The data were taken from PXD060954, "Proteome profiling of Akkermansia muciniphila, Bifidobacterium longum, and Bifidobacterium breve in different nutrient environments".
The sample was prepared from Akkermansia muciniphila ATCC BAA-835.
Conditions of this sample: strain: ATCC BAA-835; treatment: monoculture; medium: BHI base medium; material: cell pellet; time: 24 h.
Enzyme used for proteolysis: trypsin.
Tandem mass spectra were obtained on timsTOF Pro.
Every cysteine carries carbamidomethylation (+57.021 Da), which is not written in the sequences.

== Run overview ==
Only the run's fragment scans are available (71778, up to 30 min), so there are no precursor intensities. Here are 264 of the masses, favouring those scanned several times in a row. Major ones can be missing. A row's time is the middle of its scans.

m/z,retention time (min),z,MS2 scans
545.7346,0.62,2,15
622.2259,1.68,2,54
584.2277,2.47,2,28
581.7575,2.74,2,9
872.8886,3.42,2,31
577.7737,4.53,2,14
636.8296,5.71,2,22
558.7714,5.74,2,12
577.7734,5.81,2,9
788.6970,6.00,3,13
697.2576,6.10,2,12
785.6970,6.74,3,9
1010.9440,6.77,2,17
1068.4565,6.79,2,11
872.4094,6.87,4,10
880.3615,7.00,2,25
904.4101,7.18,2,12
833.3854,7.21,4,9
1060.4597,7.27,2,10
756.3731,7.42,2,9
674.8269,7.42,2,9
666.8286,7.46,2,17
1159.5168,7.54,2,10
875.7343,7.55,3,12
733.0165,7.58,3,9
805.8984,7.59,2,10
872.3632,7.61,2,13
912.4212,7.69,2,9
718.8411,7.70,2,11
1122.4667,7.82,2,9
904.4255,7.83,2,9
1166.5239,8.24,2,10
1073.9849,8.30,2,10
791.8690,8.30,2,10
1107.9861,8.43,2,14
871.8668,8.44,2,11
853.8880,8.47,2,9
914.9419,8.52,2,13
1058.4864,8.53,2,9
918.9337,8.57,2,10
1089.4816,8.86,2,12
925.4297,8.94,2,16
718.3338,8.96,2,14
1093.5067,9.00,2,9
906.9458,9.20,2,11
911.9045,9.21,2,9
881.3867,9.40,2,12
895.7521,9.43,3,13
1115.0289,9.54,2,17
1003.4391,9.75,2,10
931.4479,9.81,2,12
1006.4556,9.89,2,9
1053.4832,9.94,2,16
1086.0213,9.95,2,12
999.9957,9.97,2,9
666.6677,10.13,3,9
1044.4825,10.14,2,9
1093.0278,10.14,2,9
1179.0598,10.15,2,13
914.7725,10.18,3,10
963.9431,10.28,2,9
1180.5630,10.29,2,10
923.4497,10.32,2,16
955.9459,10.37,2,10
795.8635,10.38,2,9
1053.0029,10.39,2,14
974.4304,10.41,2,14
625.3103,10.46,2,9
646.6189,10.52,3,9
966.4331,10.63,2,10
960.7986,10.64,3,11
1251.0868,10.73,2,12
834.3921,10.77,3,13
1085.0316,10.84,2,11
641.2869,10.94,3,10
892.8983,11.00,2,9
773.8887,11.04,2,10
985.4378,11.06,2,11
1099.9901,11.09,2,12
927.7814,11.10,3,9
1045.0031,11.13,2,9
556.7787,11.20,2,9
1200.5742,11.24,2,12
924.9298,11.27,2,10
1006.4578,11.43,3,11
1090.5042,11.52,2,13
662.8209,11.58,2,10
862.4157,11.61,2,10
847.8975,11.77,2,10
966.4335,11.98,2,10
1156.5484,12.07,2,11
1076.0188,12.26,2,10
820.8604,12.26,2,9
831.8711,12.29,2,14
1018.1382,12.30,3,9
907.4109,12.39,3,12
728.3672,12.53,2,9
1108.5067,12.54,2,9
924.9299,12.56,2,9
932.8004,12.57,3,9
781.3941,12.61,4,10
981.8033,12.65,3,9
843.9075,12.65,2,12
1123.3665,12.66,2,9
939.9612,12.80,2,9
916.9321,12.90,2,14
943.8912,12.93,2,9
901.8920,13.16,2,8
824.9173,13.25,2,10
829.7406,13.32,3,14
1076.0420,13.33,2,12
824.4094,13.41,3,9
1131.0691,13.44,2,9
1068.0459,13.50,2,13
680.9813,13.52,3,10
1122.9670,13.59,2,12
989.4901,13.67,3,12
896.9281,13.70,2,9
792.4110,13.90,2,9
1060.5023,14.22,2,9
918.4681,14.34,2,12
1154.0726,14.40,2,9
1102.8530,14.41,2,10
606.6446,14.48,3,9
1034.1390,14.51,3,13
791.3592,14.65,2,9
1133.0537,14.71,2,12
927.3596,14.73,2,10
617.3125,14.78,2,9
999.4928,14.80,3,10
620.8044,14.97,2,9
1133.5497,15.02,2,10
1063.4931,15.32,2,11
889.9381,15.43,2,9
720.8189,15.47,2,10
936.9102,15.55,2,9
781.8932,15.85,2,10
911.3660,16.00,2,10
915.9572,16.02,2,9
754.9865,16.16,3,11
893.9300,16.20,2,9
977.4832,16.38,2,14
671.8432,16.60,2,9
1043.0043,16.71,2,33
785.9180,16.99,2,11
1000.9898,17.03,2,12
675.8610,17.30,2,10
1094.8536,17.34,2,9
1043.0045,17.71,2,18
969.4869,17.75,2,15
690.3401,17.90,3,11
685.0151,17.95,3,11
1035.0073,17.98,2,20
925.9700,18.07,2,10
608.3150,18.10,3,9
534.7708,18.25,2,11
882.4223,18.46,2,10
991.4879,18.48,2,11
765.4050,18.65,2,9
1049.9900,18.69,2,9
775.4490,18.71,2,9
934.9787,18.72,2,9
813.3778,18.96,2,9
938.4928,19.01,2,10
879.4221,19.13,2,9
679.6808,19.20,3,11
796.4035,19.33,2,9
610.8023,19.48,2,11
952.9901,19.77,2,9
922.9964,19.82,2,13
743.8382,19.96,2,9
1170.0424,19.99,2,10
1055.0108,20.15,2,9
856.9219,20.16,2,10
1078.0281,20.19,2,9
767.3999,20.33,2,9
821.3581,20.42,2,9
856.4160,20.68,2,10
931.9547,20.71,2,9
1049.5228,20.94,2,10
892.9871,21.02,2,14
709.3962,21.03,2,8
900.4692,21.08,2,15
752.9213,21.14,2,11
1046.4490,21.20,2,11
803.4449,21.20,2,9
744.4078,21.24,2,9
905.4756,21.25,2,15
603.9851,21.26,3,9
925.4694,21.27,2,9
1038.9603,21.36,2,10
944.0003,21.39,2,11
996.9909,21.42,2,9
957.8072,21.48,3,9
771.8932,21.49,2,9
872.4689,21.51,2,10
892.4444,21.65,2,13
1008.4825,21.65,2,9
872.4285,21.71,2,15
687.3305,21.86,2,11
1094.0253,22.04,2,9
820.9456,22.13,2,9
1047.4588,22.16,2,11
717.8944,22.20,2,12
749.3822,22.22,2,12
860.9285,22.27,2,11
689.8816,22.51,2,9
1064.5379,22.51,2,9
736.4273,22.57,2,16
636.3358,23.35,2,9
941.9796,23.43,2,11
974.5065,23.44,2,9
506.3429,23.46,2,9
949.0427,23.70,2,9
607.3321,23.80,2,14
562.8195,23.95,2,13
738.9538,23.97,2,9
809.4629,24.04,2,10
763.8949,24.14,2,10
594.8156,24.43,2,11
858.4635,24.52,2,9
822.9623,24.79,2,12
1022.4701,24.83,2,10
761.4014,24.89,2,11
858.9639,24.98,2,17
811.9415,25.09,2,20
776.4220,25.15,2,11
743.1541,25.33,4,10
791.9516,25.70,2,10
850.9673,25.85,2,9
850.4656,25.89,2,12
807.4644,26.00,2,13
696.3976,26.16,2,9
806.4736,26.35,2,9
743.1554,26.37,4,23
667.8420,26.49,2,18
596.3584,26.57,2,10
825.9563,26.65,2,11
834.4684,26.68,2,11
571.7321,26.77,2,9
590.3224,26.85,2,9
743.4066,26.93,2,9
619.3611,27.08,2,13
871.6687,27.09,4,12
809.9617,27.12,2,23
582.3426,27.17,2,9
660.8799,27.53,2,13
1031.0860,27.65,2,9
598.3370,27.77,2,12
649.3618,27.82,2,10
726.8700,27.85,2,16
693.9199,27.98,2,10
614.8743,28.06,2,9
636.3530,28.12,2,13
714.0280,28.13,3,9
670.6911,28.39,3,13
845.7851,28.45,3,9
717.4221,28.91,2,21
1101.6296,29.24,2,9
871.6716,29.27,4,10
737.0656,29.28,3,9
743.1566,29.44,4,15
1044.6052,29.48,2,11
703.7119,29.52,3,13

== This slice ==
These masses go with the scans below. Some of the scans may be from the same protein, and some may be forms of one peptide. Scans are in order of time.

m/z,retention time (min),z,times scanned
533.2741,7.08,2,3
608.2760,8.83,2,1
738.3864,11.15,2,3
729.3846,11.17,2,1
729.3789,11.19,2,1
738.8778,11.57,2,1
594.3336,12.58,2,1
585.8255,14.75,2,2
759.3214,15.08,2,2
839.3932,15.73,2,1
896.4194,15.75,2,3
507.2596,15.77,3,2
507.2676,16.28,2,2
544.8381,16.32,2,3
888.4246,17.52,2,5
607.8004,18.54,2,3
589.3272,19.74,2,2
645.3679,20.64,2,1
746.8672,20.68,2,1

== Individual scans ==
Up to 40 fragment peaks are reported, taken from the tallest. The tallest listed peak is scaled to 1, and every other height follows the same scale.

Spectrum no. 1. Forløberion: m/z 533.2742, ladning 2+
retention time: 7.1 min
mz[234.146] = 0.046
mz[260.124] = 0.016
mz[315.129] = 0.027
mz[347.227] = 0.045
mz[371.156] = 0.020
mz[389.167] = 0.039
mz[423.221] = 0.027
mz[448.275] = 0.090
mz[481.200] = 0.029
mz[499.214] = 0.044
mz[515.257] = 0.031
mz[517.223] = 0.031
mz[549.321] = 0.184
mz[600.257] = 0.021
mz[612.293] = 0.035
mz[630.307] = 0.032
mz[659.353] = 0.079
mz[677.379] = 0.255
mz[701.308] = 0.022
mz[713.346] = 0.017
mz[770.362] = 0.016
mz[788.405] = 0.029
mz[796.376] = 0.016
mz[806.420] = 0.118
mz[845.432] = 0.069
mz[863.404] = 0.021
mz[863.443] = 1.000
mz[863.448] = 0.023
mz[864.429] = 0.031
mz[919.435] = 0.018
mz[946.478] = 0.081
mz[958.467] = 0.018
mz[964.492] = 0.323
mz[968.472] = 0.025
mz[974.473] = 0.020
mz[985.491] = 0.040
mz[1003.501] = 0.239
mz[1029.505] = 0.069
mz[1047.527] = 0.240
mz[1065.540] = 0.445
Shortlist: {"TTGEQTTLSK": "very high, 99%"}
Peak assignments:
1065.540,parent
964.492,y9
677.379,y6
549.321,y5
806.420,y7
448.275,y4
946.478,y9-H2O
845.432,y8-H2O
234.146,y2
347.227,y3
499.214,b5-H2O
389.167,b4
517.223,b5
788.405,y7-H2O
423.221,y8-H2O²⁺
315.129,internal GEQ
863.448,y8
701.308,b7-H2O
600.257,b6-H2O
371.156,b4-H2O
919.435,b9
260.124,b3

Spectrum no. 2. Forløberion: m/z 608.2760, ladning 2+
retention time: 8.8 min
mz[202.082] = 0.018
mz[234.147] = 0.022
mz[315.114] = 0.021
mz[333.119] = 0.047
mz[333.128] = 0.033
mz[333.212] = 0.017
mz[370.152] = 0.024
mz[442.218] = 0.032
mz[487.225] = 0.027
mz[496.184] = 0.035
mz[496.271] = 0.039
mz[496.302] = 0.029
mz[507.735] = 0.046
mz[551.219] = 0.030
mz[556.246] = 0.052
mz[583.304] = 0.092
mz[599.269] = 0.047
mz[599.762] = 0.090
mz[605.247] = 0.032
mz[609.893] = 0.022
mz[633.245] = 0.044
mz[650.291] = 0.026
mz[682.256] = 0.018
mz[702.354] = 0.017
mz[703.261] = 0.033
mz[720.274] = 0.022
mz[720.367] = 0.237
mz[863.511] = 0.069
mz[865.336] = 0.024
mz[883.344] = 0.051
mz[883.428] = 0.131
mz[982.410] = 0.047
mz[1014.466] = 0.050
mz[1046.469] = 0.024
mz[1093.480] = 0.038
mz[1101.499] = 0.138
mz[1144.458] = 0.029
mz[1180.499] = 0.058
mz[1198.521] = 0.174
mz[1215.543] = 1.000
Shortlist: {"NSMYHSYVSK": "very high, 99%"}
Peak assignments:
1215.543,parent
720.367,y6
1101.499,y9
883.428,y7
583.304,y5
599.762,parent-NH3²⁺
883.344,b7
1014.466,y8
599.269,parent-H2O²⁺
333.119,b3
982.410,b8
507.735,y8²⁺
633.245,b5
496.271,y4
496.184,b4
703.261,b6-NH3
442.218,y7²⁺
605.247,a5
551.219,internal YHSY
487.225,internal HSYV
865.336,b7-H2O
234.147,y2
720.274,b6
315.114,b3-H2O
202.082,b2
333.212,y3
702.354,y6-H2O

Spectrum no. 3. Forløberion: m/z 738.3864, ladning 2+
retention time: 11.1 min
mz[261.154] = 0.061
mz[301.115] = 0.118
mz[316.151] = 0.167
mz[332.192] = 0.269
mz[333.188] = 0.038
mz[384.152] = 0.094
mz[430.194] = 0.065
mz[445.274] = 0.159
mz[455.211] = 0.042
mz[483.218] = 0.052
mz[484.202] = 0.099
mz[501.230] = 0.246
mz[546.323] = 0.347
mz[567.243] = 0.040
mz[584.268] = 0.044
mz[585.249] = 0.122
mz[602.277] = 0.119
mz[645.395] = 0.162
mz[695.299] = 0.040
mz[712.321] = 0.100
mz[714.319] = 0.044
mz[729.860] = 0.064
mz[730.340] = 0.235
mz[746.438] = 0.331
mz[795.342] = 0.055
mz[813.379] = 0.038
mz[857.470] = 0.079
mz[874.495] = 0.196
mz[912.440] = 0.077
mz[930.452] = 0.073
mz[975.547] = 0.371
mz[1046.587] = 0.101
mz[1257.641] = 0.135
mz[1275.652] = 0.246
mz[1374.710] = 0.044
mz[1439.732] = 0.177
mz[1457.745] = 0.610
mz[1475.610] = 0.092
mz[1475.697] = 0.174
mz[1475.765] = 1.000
Shortlist: {"TVDNATQTVTIANK": "very high, 99%"}
Peak assignments:
1475.765,parent
975.547,y9
546.323,y5
746.438,y7
332.192,y3
1275.652,y12
501.230,b5
730.340,b7
874.495,y8
316.151,b3
645.395,y6
445.274,y4
1257.641,y12-H2O
585.249,b6-NH3
602.277,b6
301.115,internal DNA
1046.587,y10
712.321,b7-H2O
484.202,b5-NH3
857.470,y8-NH3
912.440,b9-H2O
930.452,b9
430.194,b4
261.154,y2
483.218,b5-H2O
1374.710,y13
584.268,b6-H2O
813.379,b8-H2O

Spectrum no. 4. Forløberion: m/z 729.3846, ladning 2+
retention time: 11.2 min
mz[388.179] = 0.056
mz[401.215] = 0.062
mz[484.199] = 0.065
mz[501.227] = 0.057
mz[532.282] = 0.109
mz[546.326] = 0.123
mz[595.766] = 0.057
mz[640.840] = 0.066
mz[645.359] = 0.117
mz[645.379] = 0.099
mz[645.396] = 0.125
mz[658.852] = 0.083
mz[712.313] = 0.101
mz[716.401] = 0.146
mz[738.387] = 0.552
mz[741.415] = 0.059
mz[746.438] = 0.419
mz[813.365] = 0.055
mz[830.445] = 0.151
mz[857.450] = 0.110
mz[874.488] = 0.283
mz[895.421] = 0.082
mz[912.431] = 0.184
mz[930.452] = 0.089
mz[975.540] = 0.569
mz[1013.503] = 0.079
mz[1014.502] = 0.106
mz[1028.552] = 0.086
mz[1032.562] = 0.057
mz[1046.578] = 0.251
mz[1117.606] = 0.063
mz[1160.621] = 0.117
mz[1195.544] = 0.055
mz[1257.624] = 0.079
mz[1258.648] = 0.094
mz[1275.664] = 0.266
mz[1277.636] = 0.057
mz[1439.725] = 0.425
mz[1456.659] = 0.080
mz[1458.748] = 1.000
Relative to scan 3, the neutral mass is about 18.00 Da lighter. Recurring here: that scan's y5, y6, y7, y8, y9, y10 and y12. Shifted by that mass: scan 3's b9 to 912.431.
Shortlist: {"T[-18.0106]VDNATQTVTIANK": "moderate, 80%", "TVD[-18.0106]NATQTVTIANK": "very low, 10%"}
The peaks do not settle the modification site.
Peak assignments, assuming the first:
975.540,y9
746.438,y7
874.488,y8
1275.664,y12
1046.578,y10
912.431,b9
645.396,y6
546.326,y5
1160.621,y11
712.313,b7
1258.648,y12-NH3
1028.552,y10-H2O
895.421,b9-NH3
1257.624,y12-H2O
1013.503,b10
813.365,b8

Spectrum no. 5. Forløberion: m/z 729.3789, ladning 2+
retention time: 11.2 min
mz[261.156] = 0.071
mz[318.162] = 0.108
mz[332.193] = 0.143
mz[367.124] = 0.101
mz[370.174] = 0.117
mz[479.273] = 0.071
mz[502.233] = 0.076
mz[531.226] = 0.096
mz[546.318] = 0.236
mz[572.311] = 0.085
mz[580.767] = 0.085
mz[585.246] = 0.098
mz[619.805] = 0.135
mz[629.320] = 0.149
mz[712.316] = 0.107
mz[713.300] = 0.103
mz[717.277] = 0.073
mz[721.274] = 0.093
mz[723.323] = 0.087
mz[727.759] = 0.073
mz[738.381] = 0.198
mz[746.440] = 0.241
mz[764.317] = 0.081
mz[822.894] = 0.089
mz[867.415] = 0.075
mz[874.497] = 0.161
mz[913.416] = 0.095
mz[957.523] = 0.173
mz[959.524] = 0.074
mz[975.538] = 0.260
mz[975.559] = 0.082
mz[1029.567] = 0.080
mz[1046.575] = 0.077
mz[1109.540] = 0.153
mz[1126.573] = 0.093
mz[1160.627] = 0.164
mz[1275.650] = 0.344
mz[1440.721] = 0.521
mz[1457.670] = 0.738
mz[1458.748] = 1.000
Shortlist: unassigned

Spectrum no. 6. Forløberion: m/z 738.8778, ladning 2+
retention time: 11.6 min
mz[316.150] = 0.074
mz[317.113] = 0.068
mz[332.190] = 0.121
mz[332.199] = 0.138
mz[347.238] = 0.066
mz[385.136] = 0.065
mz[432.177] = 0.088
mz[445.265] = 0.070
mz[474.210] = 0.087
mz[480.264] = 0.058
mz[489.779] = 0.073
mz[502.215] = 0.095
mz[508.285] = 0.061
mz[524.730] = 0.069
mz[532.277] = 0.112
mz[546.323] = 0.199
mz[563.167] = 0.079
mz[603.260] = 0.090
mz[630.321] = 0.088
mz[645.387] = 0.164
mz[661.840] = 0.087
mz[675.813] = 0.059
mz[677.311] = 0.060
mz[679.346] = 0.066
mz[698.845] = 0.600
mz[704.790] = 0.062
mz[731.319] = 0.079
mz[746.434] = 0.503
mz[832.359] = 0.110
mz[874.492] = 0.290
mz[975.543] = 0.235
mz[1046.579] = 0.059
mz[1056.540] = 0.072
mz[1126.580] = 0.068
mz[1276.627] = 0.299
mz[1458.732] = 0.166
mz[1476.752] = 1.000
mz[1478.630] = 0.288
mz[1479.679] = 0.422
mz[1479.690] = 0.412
Relative to scan 3, this peptide measures about 0.98 Da heavier. Shared peaks include scan 3's b3, y3, y5, y6, y7, y8, y9 and y10. Moved by the same mass: scan 3's b5 to 502.215, b6 to 603.260, b7 to 731.319, y12 to 1276.627.
Shortlist: {"TVDN[+0.9840]ATQTVTIANK": "very high, 99%"}
Peak assignments:
1476.752,parent
746.434,y7
1276.627,y12
874.492,y8
975.543,y9
546.323,y5
645.387,y6
332.190,y3
832.359,b8
502.215,b5
603.260,b6
731.319,b7
316.150,b3
679.346,y13-H2O²⁺
1046.579,y10

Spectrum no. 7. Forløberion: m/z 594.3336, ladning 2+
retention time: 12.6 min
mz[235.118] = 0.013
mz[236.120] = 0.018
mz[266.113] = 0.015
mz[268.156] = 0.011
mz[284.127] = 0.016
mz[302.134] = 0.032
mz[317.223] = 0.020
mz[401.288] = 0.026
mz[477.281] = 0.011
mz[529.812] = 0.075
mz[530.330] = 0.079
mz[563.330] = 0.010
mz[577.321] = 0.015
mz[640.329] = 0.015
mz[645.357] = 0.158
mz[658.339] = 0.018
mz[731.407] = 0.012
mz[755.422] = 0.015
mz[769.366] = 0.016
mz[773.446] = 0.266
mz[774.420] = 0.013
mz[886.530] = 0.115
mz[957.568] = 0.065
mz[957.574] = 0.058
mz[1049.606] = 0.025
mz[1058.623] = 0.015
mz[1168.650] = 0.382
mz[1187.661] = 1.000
Shortlist: {"ETALKDEIIR": "very high, 99%"}
Peak assignments:
1187.661,parent
773.446,y6
645.357,y5
886.530,y7
530.330,y4
529.812,y9²⁺
957.574,y8
302.134,b3
401.288,y3
658.339,b6
284.127,b3-H2O
769.366,b7-H2O
1058.623,y9
640.329,b6-H2O

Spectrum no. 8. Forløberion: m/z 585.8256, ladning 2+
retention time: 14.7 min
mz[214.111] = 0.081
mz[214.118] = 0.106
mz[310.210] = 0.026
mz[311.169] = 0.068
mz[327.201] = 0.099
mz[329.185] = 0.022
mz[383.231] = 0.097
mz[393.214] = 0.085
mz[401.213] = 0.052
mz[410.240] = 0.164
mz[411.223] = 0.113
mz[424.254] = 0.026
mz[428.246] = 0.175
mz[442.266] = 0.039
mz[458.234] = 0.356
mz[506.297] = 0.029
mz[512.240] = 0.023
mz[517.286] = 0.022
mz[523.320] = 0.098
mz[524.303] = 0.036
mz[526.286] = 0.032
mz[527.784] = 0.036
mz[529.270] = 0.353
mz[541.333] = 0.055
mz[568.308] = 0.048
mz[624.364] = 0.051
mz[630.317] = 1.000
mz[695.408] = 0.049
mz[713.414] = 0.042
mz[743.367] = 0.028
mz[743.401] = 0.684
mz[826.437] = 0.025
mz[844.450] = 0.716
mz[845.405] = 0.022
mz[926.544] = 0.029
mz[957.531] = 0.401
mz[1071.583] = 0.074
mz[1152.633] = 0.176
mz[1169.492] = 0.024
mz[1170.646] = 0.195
Shortlist: {"VNLTITAGPER": "very high, 99%"}
Peak assignments:
630.317,y6
844.450,y8
743.401,y7
957.531,y9
458.234,y4
529.270,y5
1170.646,parent
428.246,b4
410.240,b4-H2O
411.223,b4-NH3
214.118,b2
327.201,b3
523.320,b5-H2O
1071.583,y10
541.333,b5
401.213,y3
624.364,b6-H2O
695.408,b7-H2O
713.414,b7
442.266,internal NLTI
524.303,b5-NH3
826.437,y8-H2O
512.240,y5-NH3

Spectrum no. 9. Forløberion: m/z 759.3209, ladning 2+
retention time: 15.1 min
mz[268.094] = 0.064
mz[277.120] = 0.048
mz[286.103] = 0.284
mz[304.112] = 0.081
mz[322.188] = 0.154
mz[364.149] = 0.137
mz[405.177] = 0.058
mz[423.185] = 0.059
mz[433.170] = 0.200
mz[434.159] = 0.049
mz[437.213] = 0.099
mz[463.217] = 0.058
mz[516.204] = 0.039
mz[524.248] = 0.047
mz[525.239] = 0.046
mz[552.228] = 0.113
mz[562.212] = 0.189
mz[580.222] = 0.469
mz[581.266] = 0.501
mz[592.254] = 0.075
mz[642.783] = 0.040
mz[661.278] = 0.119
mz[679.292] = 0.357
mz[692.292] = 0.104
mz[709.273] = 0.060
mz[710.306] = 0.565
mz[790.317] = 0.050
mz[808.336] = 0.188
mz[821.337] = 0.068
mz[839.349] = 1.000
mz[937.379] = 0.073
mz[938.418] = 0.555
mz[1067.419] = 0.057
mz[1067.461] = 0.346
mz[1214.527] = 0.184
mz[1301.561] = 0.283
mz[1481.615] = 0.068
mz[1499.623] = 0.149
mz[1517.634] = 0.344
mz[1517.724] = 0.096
Shortlist: {"DTSFEVEEGSDFR": "very high, 99%"}
Peak assignments:
839.349,y7
710.306,y6
938.418,y8
581.266,y5
580.222,b5
679.292,b6
1067.461,y9
1517.634,parent
286.103,b3-H2O
1301.561,y11
433.170,b4-H2O
562.212,b5-H2O
808.336,b7
1214.527,y10
322.188,y2
364.149,internal SFE
661.278,b6-H2O
552.228,a5
692.292,y6-H2O
437.213,y3
304.112,b3
937.379,b8
821.337,y7-H2O
463.217,internal SFEV
790.317,b7-H2O
277.120,internal FE
524.248,y4

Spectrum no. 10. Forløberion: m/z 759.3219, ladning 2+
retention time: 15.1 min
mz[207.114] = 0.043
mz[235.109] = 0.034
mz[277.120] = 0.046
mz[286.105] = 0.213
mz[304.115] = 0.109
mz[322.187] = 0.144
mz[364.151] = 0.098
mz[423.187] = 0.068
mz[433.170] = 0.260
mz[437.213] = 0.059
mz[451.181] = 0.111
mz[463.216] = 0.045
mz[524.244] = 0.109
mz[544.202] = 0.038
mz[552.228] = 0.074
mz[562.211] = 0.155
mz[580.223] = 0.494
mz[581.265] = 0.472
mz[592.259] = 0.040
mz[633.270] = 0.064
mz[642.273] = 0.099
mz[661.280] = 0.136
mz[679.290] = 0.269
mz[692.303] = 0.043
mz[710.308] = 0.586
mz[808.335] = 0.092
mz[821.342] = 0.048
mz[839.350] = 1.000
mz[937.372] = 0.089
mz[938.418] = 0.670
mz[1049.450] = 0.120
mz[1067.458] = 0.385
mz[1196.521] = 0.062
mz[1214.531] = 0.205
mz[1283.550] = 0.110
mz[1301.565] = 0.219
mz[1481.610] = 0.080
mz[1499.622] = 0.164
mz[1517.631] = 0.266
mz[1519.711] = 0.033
Same precursor as scan 9 and at about the same time. The peaks in common include that scan's y4, y5, y6, y7, y8, y9, y10 and y11.
Shortlist: {"DTSFEVEEGSDFR": "very high, 99%"}
Peak assignments:
839.350,y7
938.418,y8
710.308,y6
580.223,b5
581.265,y5
1067.458,y9
679.290,b6
1517.631,parent
433.170,b4-H2O
1301.565,y11
286.105,b3-H2O
1214.531,y10
562.211,b5-H2O
322.187,y2
661.280,b6-H2O
1049.450,y9-H2O
451.181,b4
1283.550,y11-H2O
304.115,b3
524.244,y4
642.273,y11-H2O²⁺
364.151,internal SFE
808.335,b7
937.372,b8
552.228,a5
423.187,a4
1196.521,y10-H2O
437.213,y3
821.342,y7-H2O
277.120,internal FE
463.216,internal SFEV
207.114,internal SF-CO
692.303,y6-H2O
235.109,internal SF

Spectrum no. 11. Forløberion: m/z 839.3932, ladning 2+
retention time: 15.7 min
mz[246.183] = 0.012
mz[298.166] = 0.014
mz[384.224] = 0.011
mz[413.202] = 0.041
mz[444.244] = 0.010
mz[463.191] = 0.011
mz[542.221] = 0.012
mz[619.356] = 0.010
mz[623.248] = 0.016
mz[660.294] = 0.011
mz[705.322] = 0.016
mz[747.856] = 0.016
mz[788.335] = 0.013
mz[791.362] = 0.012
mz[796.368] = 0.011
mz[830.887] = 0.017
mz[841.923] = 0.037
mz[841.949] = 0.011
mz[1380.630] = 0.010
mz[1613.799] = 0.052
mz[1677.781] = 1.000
Shortlist: {"PSLDM[+15.9949]VETDEEAVVK": "moderate, 75%"}
Peak assignments:
1677.781,parent
413.202,b4
830.887,parent-NH3²⁺
788.335,b7
542.221,b5-H2O
246.183,y2
1380.630,y12

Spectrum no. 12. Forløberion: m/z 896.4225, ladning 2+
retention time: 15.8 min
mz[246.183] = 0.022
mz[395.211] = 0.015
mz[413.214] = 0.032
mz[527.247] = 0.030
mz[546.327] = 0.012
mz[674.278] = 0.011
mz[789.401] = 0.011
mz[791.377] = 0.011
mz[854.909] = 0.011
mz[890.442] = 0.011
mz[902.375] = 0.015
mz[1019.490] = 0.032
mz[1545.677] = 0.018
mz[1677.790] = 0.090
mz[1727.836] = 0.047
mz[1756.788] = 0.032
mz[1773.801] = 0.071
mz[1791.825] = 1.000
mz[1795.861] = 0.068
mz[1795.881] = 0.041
Shortlist: {"NPSLDM[+15.9949]VETDEEAVVK": "high, 90%"}
Peak assignments:
1791.825,parent
1677.790,y15
1019.490,y9
527.247,b5
246.183,y2
902.375,b8
674.278,b6
890.442,y8
789.401,y7

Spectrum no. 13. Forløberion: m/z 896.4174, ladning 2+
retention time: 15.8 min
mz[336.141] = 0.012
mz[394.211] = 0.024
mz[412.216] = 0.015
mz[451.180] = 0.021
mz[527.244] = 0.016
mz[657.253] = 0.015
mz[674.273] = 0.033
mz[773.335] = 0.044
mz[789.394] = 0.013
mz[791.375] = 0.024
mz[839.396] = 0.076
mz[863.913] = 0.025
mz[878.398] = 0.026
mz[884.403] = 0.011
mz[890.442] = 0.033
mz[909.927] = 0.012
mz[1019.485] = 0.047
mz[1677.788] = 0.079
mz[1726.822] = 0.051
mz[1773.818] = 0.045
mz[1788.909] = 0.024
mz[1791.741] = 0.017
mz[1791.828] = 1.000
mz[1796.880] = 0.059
The same precursor as scan 12 and at about the same time. Recurring here: scan 12's b5, b6, y7, y8, y9 and y15.
Shortlist: {"NPSLDM[+15.9949]VETDEEAVVK": "high, 90%"}
Peak assignments:
1791.828,parent
1677.788,y15
839.396,y15²⁺
1019.485,y9
890.442,y8
674.273,b6
394.211,b4-H2O
527.244,b5
657.253,b6-NH3
412.216,b4
789.394,y7

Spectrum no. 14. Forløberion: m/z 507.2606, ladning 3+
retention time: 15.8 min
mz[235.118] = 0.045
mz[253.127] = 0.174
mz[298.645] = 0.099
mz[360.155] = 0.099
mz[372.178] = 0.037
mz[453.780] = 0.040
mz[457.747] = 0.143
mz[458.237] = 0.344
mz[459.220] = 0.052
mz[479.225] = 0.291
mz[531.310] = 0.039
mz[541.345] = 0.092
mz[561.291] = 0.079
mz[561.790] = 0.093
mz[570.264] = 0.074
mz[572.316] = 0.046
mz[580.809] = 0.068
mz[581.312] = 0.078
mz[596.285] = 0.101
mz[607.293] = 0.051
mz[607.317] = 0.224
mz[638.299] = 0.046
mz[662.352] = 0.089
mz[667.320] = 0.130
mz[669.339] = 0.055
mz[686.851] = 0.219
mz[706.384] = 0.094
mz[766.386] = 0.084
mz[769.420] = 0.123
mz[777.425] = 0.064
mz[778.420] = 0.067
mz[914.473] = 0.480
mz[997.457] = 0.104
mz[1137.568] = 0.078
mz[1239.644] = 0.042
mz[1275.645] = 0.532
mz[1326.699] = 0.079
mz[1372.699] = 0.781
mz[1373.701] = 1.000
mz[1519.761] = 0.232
Shortlist: not identified

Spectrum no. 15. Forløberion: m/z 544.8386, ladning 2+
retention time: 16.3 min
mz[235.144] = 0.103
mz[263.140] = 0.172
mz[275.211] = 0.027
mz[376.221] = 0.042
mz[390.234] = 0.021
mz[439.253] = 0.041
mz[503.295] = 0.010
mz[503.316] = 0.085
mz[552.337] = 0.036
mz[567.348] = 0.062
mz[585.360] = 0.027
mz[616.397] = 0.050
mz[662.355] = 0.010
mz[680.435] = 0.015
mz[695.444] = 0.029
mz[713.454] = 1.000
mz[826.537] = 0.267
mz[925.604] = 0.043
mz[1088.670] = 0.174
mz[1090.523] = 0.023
Shortlist: {"YVIPIIDKK": "very high, 99%"}
Peak assignments:
713.454,y6
826.537,y7
1088.670,parent
263.140,b2
235.144,a2
503.316,y4
567.348,internal PIIDK
616.397,y5
925.604,y8
376.221,b3
439.253,internal PIID
695.444,y6-H2O
275.211,y2
390.234,y3

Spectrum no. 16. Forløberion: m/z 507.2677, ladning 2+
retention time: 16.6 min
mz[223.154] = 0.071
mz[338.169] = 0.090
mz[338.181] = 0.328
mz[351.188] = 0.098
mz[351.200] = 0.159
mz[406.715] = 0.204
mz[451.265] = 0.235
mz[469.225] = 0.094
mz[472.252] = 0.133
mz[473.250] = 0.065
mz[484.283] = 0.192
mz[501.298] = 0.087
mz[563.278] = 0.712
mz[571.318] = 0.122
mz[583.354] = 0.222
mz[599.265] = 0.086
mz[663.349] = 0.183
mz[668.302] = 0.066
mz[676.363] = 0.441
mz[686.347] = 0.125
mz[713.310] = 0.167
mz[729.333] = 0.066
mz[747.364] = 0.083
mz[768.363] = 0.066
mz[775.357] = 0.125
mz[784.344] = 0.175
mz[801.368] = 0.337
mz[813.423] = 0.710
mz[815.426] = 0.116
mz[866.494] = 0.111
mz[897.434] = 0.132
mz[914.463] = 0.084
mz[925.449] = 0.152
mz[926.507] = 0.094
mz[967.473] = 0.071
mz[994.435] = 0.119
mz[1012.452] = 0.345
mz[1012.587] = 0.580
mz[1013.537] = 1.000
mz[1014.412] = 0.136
Shortlist: {"SLHLPDFGK": "high, 90%"}
Peak assignments:
1013.537,parent
563.278,y5
813.423,y7
676.363,y6
338.181,b3
451.265,b4
663.349,b6
351.200,y3
926.507,y8

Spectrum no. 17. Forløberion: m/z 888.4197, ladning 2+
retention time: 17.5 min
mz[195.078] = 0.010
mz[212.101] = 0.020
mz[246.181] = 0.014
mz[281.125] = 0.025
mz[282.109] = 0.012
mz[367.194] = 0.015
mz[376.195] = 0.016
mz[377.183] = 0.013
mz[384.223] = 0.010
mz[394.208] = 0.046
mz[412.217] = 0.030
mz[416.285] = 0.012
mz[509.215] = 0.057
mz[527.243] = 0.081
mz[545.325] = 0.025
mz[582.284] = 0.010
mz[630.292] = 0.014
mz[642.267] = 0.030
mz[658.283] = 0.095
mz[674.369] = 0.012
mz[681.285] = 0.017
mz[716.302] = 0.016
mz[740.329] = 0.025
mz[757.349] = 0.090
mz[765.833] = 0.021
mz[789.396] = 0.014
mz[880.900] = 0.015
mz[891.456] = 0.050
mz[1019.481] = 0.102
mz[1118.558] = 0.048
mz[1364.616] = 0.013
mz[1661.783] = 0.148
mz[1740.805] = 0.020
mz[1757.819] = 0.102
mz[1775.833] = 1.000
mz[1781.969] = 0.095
Compared with scan 13, this peptide measures about 16.00 Da lighter. Shared peaks include that scan's b4, b5, y7 and y9. Moved by the same mass: that scan's b6 to 658.283, y15 to 1661.783.
Shortlist: {"NPSLDMVETDEEAVVK": "very high, 99%"}
Peak assignments:
1775.833,parent
1661.783,y15
1019.481,y9
658.283,b6
757.349,b7
527.243,b5
1118.558,y10
394.208,b4-H2O
412.217,b4
545.325,y5
281.125,b3-H2O
740.329,b7-NH3
212.101,b2
630.292,a6
246.181,y2
789.396,y7
1364.616,y12
282.109,b3-NH3
416.285,y4
674.369,y6
384.223,a4
195.078,b2-NH3

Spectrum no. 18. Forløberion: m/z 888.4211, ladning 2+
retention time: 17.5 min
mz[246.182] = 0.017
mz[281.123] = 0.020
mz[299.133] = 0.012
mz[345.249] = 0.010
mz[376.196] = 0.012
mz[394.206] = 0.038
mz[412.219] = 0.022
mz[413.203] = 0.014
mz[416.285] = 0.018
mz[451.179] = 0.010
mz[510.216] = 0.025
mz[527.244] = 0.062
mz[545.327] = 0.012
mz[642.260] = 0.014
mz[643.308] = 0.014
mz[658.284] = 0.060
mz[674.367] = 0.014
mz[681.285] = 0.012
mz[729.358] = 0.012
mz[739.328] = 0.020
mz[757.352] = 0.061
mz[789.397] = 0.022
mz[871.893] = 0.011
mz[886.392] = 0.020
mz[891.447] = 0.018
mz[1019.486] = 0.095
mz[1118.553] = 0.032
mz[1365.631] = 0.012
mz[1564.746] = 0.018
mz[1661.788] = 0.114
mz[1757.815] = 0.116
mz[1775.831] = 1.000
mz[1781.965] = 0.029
The same precursor as scan 17 and at about the same time. The peaks in common include scan 17's y2, y4, y5, y6, y7, y9, y10 and y15.
Shortlist: {"NPSLDMVETDEEAVVK": "very high, 99%"}
Peak assignments:
1775.831,parent
1661.788,y15
1019.486,y9
527.244,b5
757.352,b7
658.284,b6
394.206,b4-H2O
1118.553,y10
510.216,b5-NH3
789.397,y7
412.219,b4
281.123,b3-H2O
886.392,b8
416.285,y4
1564.746,y14
246.182,y2
413.203,internal PSLD
643.308,internal PSLDMV
674.367,y6
729.358,a7
299.133,b3
545.327,y5
345.249,y3

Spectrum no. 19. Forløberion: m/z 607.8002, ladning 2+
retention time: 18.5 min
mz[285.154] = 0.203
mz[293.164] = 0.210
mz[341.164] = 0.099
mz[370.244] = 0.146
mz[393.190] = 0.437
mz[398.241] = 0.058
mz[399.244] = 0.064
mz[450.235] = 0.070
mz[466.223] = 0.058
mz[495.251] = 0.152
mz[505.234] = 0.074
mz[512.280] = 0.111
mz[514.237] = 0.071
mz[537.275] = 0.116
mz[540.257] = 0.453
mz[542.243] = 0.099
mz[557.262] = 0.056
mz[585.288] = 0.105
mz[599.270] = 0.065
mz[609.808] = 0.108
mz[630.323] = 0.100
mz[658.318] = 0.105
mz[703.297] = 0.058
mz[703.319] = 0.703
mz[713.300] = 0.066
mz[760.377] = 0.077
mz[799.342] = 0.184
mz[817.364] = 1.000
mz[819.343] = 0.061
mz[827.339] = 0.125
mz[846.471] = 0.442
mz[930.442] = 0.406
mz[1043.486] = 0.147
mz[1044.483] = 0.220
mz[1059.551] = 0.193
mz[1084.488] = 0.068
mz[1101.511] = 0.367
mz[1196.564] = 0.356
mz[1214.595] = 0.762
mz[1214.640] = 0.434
Shortlist: {"IGNLNYFSMR": "very high, 99%"}
Peak assignments:
817.364,y6
1214.595,parent
703.319,y5
540.257,y4
393.190,y3
930.442,y7
1101.511,y9
1044.483,y8
285.154,b3
799.342,y6-H2O
495.251,b5-NH3
370.244,a4
512.280,b5
658.318,b6-NH3
514.237,y8-NH3²⁺
1084.488,y9-NH3
398.241,b4

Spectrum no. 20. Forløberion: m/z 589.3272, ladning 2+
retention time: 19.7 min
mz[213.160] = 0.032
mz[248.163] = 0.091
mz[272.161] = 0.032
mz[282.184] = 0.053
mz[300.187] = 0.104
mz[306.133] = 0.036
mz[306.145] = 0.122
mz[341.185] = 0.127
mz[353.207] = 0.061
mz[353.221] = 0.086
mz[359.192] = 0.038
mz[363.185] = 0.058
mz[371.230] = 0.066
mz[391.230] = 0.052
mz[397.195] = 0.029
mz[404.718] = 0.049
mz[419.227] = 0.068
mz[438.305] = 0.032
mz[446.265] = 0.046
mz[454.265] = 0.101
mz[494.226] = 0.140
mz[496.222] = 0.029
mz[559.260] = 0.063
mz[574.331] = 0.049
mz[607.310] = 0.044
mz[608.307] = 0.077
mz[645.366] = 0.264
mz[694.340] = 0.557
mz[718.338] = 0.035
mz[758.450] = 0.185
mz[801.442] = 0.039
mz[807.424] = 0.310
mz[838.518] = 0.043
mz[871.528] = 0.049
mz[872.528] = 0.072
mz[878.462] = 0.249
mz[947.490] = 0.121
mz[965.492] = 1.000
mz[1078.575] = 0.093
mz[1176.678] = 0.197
Shortlist: {"VISALSIMDTK": "very high, 99%"}
Peak assignments:
965.492,y9
694.340,y6
807.424,y7
878.462,y8
494.226,y4
947.490,y9-H2O
300.187,b3
1078.575,y10
353.221,b4-H2O
371.230,b4
363.185,y3
607.310,y5
359.192,internal SALS
213.160,b2
272.161,internal ISA

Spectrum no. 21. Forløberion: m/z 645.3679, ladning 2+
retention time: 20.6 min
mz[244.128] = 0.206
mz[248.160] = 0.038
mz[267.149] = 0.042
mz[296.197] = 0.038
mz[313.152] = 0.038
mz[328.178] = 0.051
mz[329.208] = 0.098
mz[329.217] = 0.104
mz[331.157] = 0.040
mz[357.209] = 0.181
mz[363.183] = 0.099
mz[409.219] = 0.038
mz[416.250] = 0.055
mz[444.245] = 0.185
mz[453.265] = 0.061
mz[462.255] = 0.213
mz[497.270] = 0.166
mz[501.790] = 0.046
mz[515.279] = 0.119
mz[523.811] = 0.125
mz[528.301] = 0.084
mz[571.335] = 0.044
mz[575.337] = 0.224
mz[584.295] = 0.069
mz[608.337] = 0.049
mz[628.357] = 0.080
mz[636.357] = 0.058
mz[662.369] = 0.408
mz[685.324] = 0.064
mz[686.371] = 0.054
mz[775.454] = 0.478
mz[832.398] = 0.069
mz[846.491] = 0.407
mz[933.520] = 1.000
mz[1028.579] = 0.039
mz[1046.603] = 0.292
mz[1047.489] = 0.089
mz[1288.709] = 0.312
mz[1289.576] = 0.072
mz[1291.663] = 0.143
Shortlist: {"SGVISALSIVDTK": "very high, 99%"}
Peak assignments:
933.520,y9
775.454,y7
662.369,y6
846.491,y8
1046.603,y10
575.337,y5
462.255,y4
244.128,b3
444.245,b5
357.209,b4
497.270,b6-H2O
523.811,y10²⁺
515.279,b6
329.217,a4
363.183,y3
628.357,b7
636.357,parent-H2O²⁺
416.250,a5
1028.579,y10-H2O
248.160,y2

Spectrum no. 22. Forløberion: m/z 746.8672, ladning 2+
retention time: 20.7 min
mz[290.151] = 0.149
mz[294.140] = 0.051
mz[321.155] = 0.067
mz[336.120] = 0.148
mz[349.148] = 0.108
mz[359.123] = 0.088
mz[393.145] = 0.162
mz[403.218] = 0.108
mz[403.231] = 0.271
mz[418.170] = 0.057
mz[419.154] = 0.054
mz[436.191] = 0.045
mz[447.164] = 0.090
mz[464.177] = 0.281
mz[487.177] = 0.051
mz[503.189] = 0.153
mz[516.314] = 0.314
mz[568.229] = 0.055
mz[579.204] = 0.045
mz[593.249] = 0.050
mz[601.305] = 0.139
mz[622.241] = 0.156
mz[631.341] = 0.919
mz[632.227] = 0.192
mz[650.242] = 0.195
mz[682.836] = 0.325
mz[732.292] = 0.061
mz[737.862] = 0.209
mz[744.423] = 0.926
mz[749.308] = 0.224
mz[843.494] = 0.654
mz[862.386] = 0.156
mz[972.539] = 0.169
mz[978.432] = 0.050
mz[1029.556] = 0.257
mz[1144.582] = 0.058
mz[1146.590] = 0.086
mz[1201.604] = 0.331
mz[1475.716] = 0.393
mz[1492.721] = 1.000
Shortlist: {"AGYGDGEVLDLIDR": "very high, 99%"}
Peak assignments:
1492.721,parent
744.423,y6
631.341,y5
843.494,y7
1201.604,y11
682.836,y12²⁺
516.314,y4
464.177,b5
403.231,y3
1029.556,y9
749.308,b8
737.862,parent-H2O²⁺
650.242,b7
632.227,b7-H2O
972.539,y8
622.241,a7
862.386,b9
503.189,b6-H2O
336.120,internal YGD
601.305,y11²⁺
349.148,b4
321.155,a4
1144.582,y10

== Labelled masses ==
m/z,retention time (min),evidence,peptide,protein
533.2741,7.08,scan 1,TTGEQTTLSK,Uncharacterized protein (B2UR40)
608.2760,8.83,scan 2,NSMYHSYVSK,Uncharacterized protein (B2URL4)
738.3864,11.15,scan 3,TVDNATQTVTIANK,Uncharacterized protein (B2UR40)
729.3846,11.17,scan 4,T[-18.0106]VDNATQTVTIANK (site uncertain),Uncharacterized protein (B2UR40)
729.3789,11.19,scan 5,no label,-
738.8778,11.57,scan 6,TVDN[+0.9840]ATQTVTIANK,Uncharacterized protein (B2UR40)
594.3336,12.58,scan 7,ETALKDEIIR,Uncharacterized protein (B2URL4)
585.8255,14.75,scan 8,VNLTITAGPER,Uncharacterized protein (B2UR40)
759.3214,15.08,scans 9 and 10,DTSFEVEEGSDFR,Uncharacterized protein (B2UR40)
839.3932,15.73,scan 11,PSLDM[+15.9949]VETDEEAVVK (uncertain),"Uncharacterized protein (B2UR40), if the peptide is right"
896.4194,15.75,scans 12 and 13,NPSLDM[+15.9949]VETDEEAVVK,Uncharacterized protein (B2UR40)
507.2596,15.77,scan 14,no label,-
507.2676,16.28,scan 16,SLHLPDFGK,Uncharacterized protein (B2URL4)
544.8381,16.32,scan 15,YVIPIIDKK,Uncharacterized protein (B2UR40)
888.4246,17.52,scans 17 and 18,NPSLDMVETDEEAVVK,Uncharacterized protein (B2UR40)
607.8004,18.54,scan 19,IGNLNYFSMR,Uncharacterized protein (B2URL4)
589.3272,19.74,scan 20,VISALSIMDTK,Uncharacterized protein (B2URL4)
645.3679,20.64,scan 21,SGVISALSIVDTK,a variant or close relative of Uncharacterized protein (B2URL4)
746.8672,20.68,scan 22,AGYGDGEVLDLIDR,Uncharacterized protein (B2URL4)

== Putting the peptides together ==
- Scans 1, 3, 4, 6, 8, 9, 10, 12, 13, 15, 17 and 18: 6 peptides of Uncharacterized protein (Amuc_1099, B2UR40). These scans cover residues 233-248, 267-299 and 312-335 of its 337 residues. Scan 11 may belong here too.
- Scans 2, 7, 16, 19, 20, 21 and 22: 7 peptides of Uncharacterized protein (Amuc_1274, B2URL4) or of its close relatives.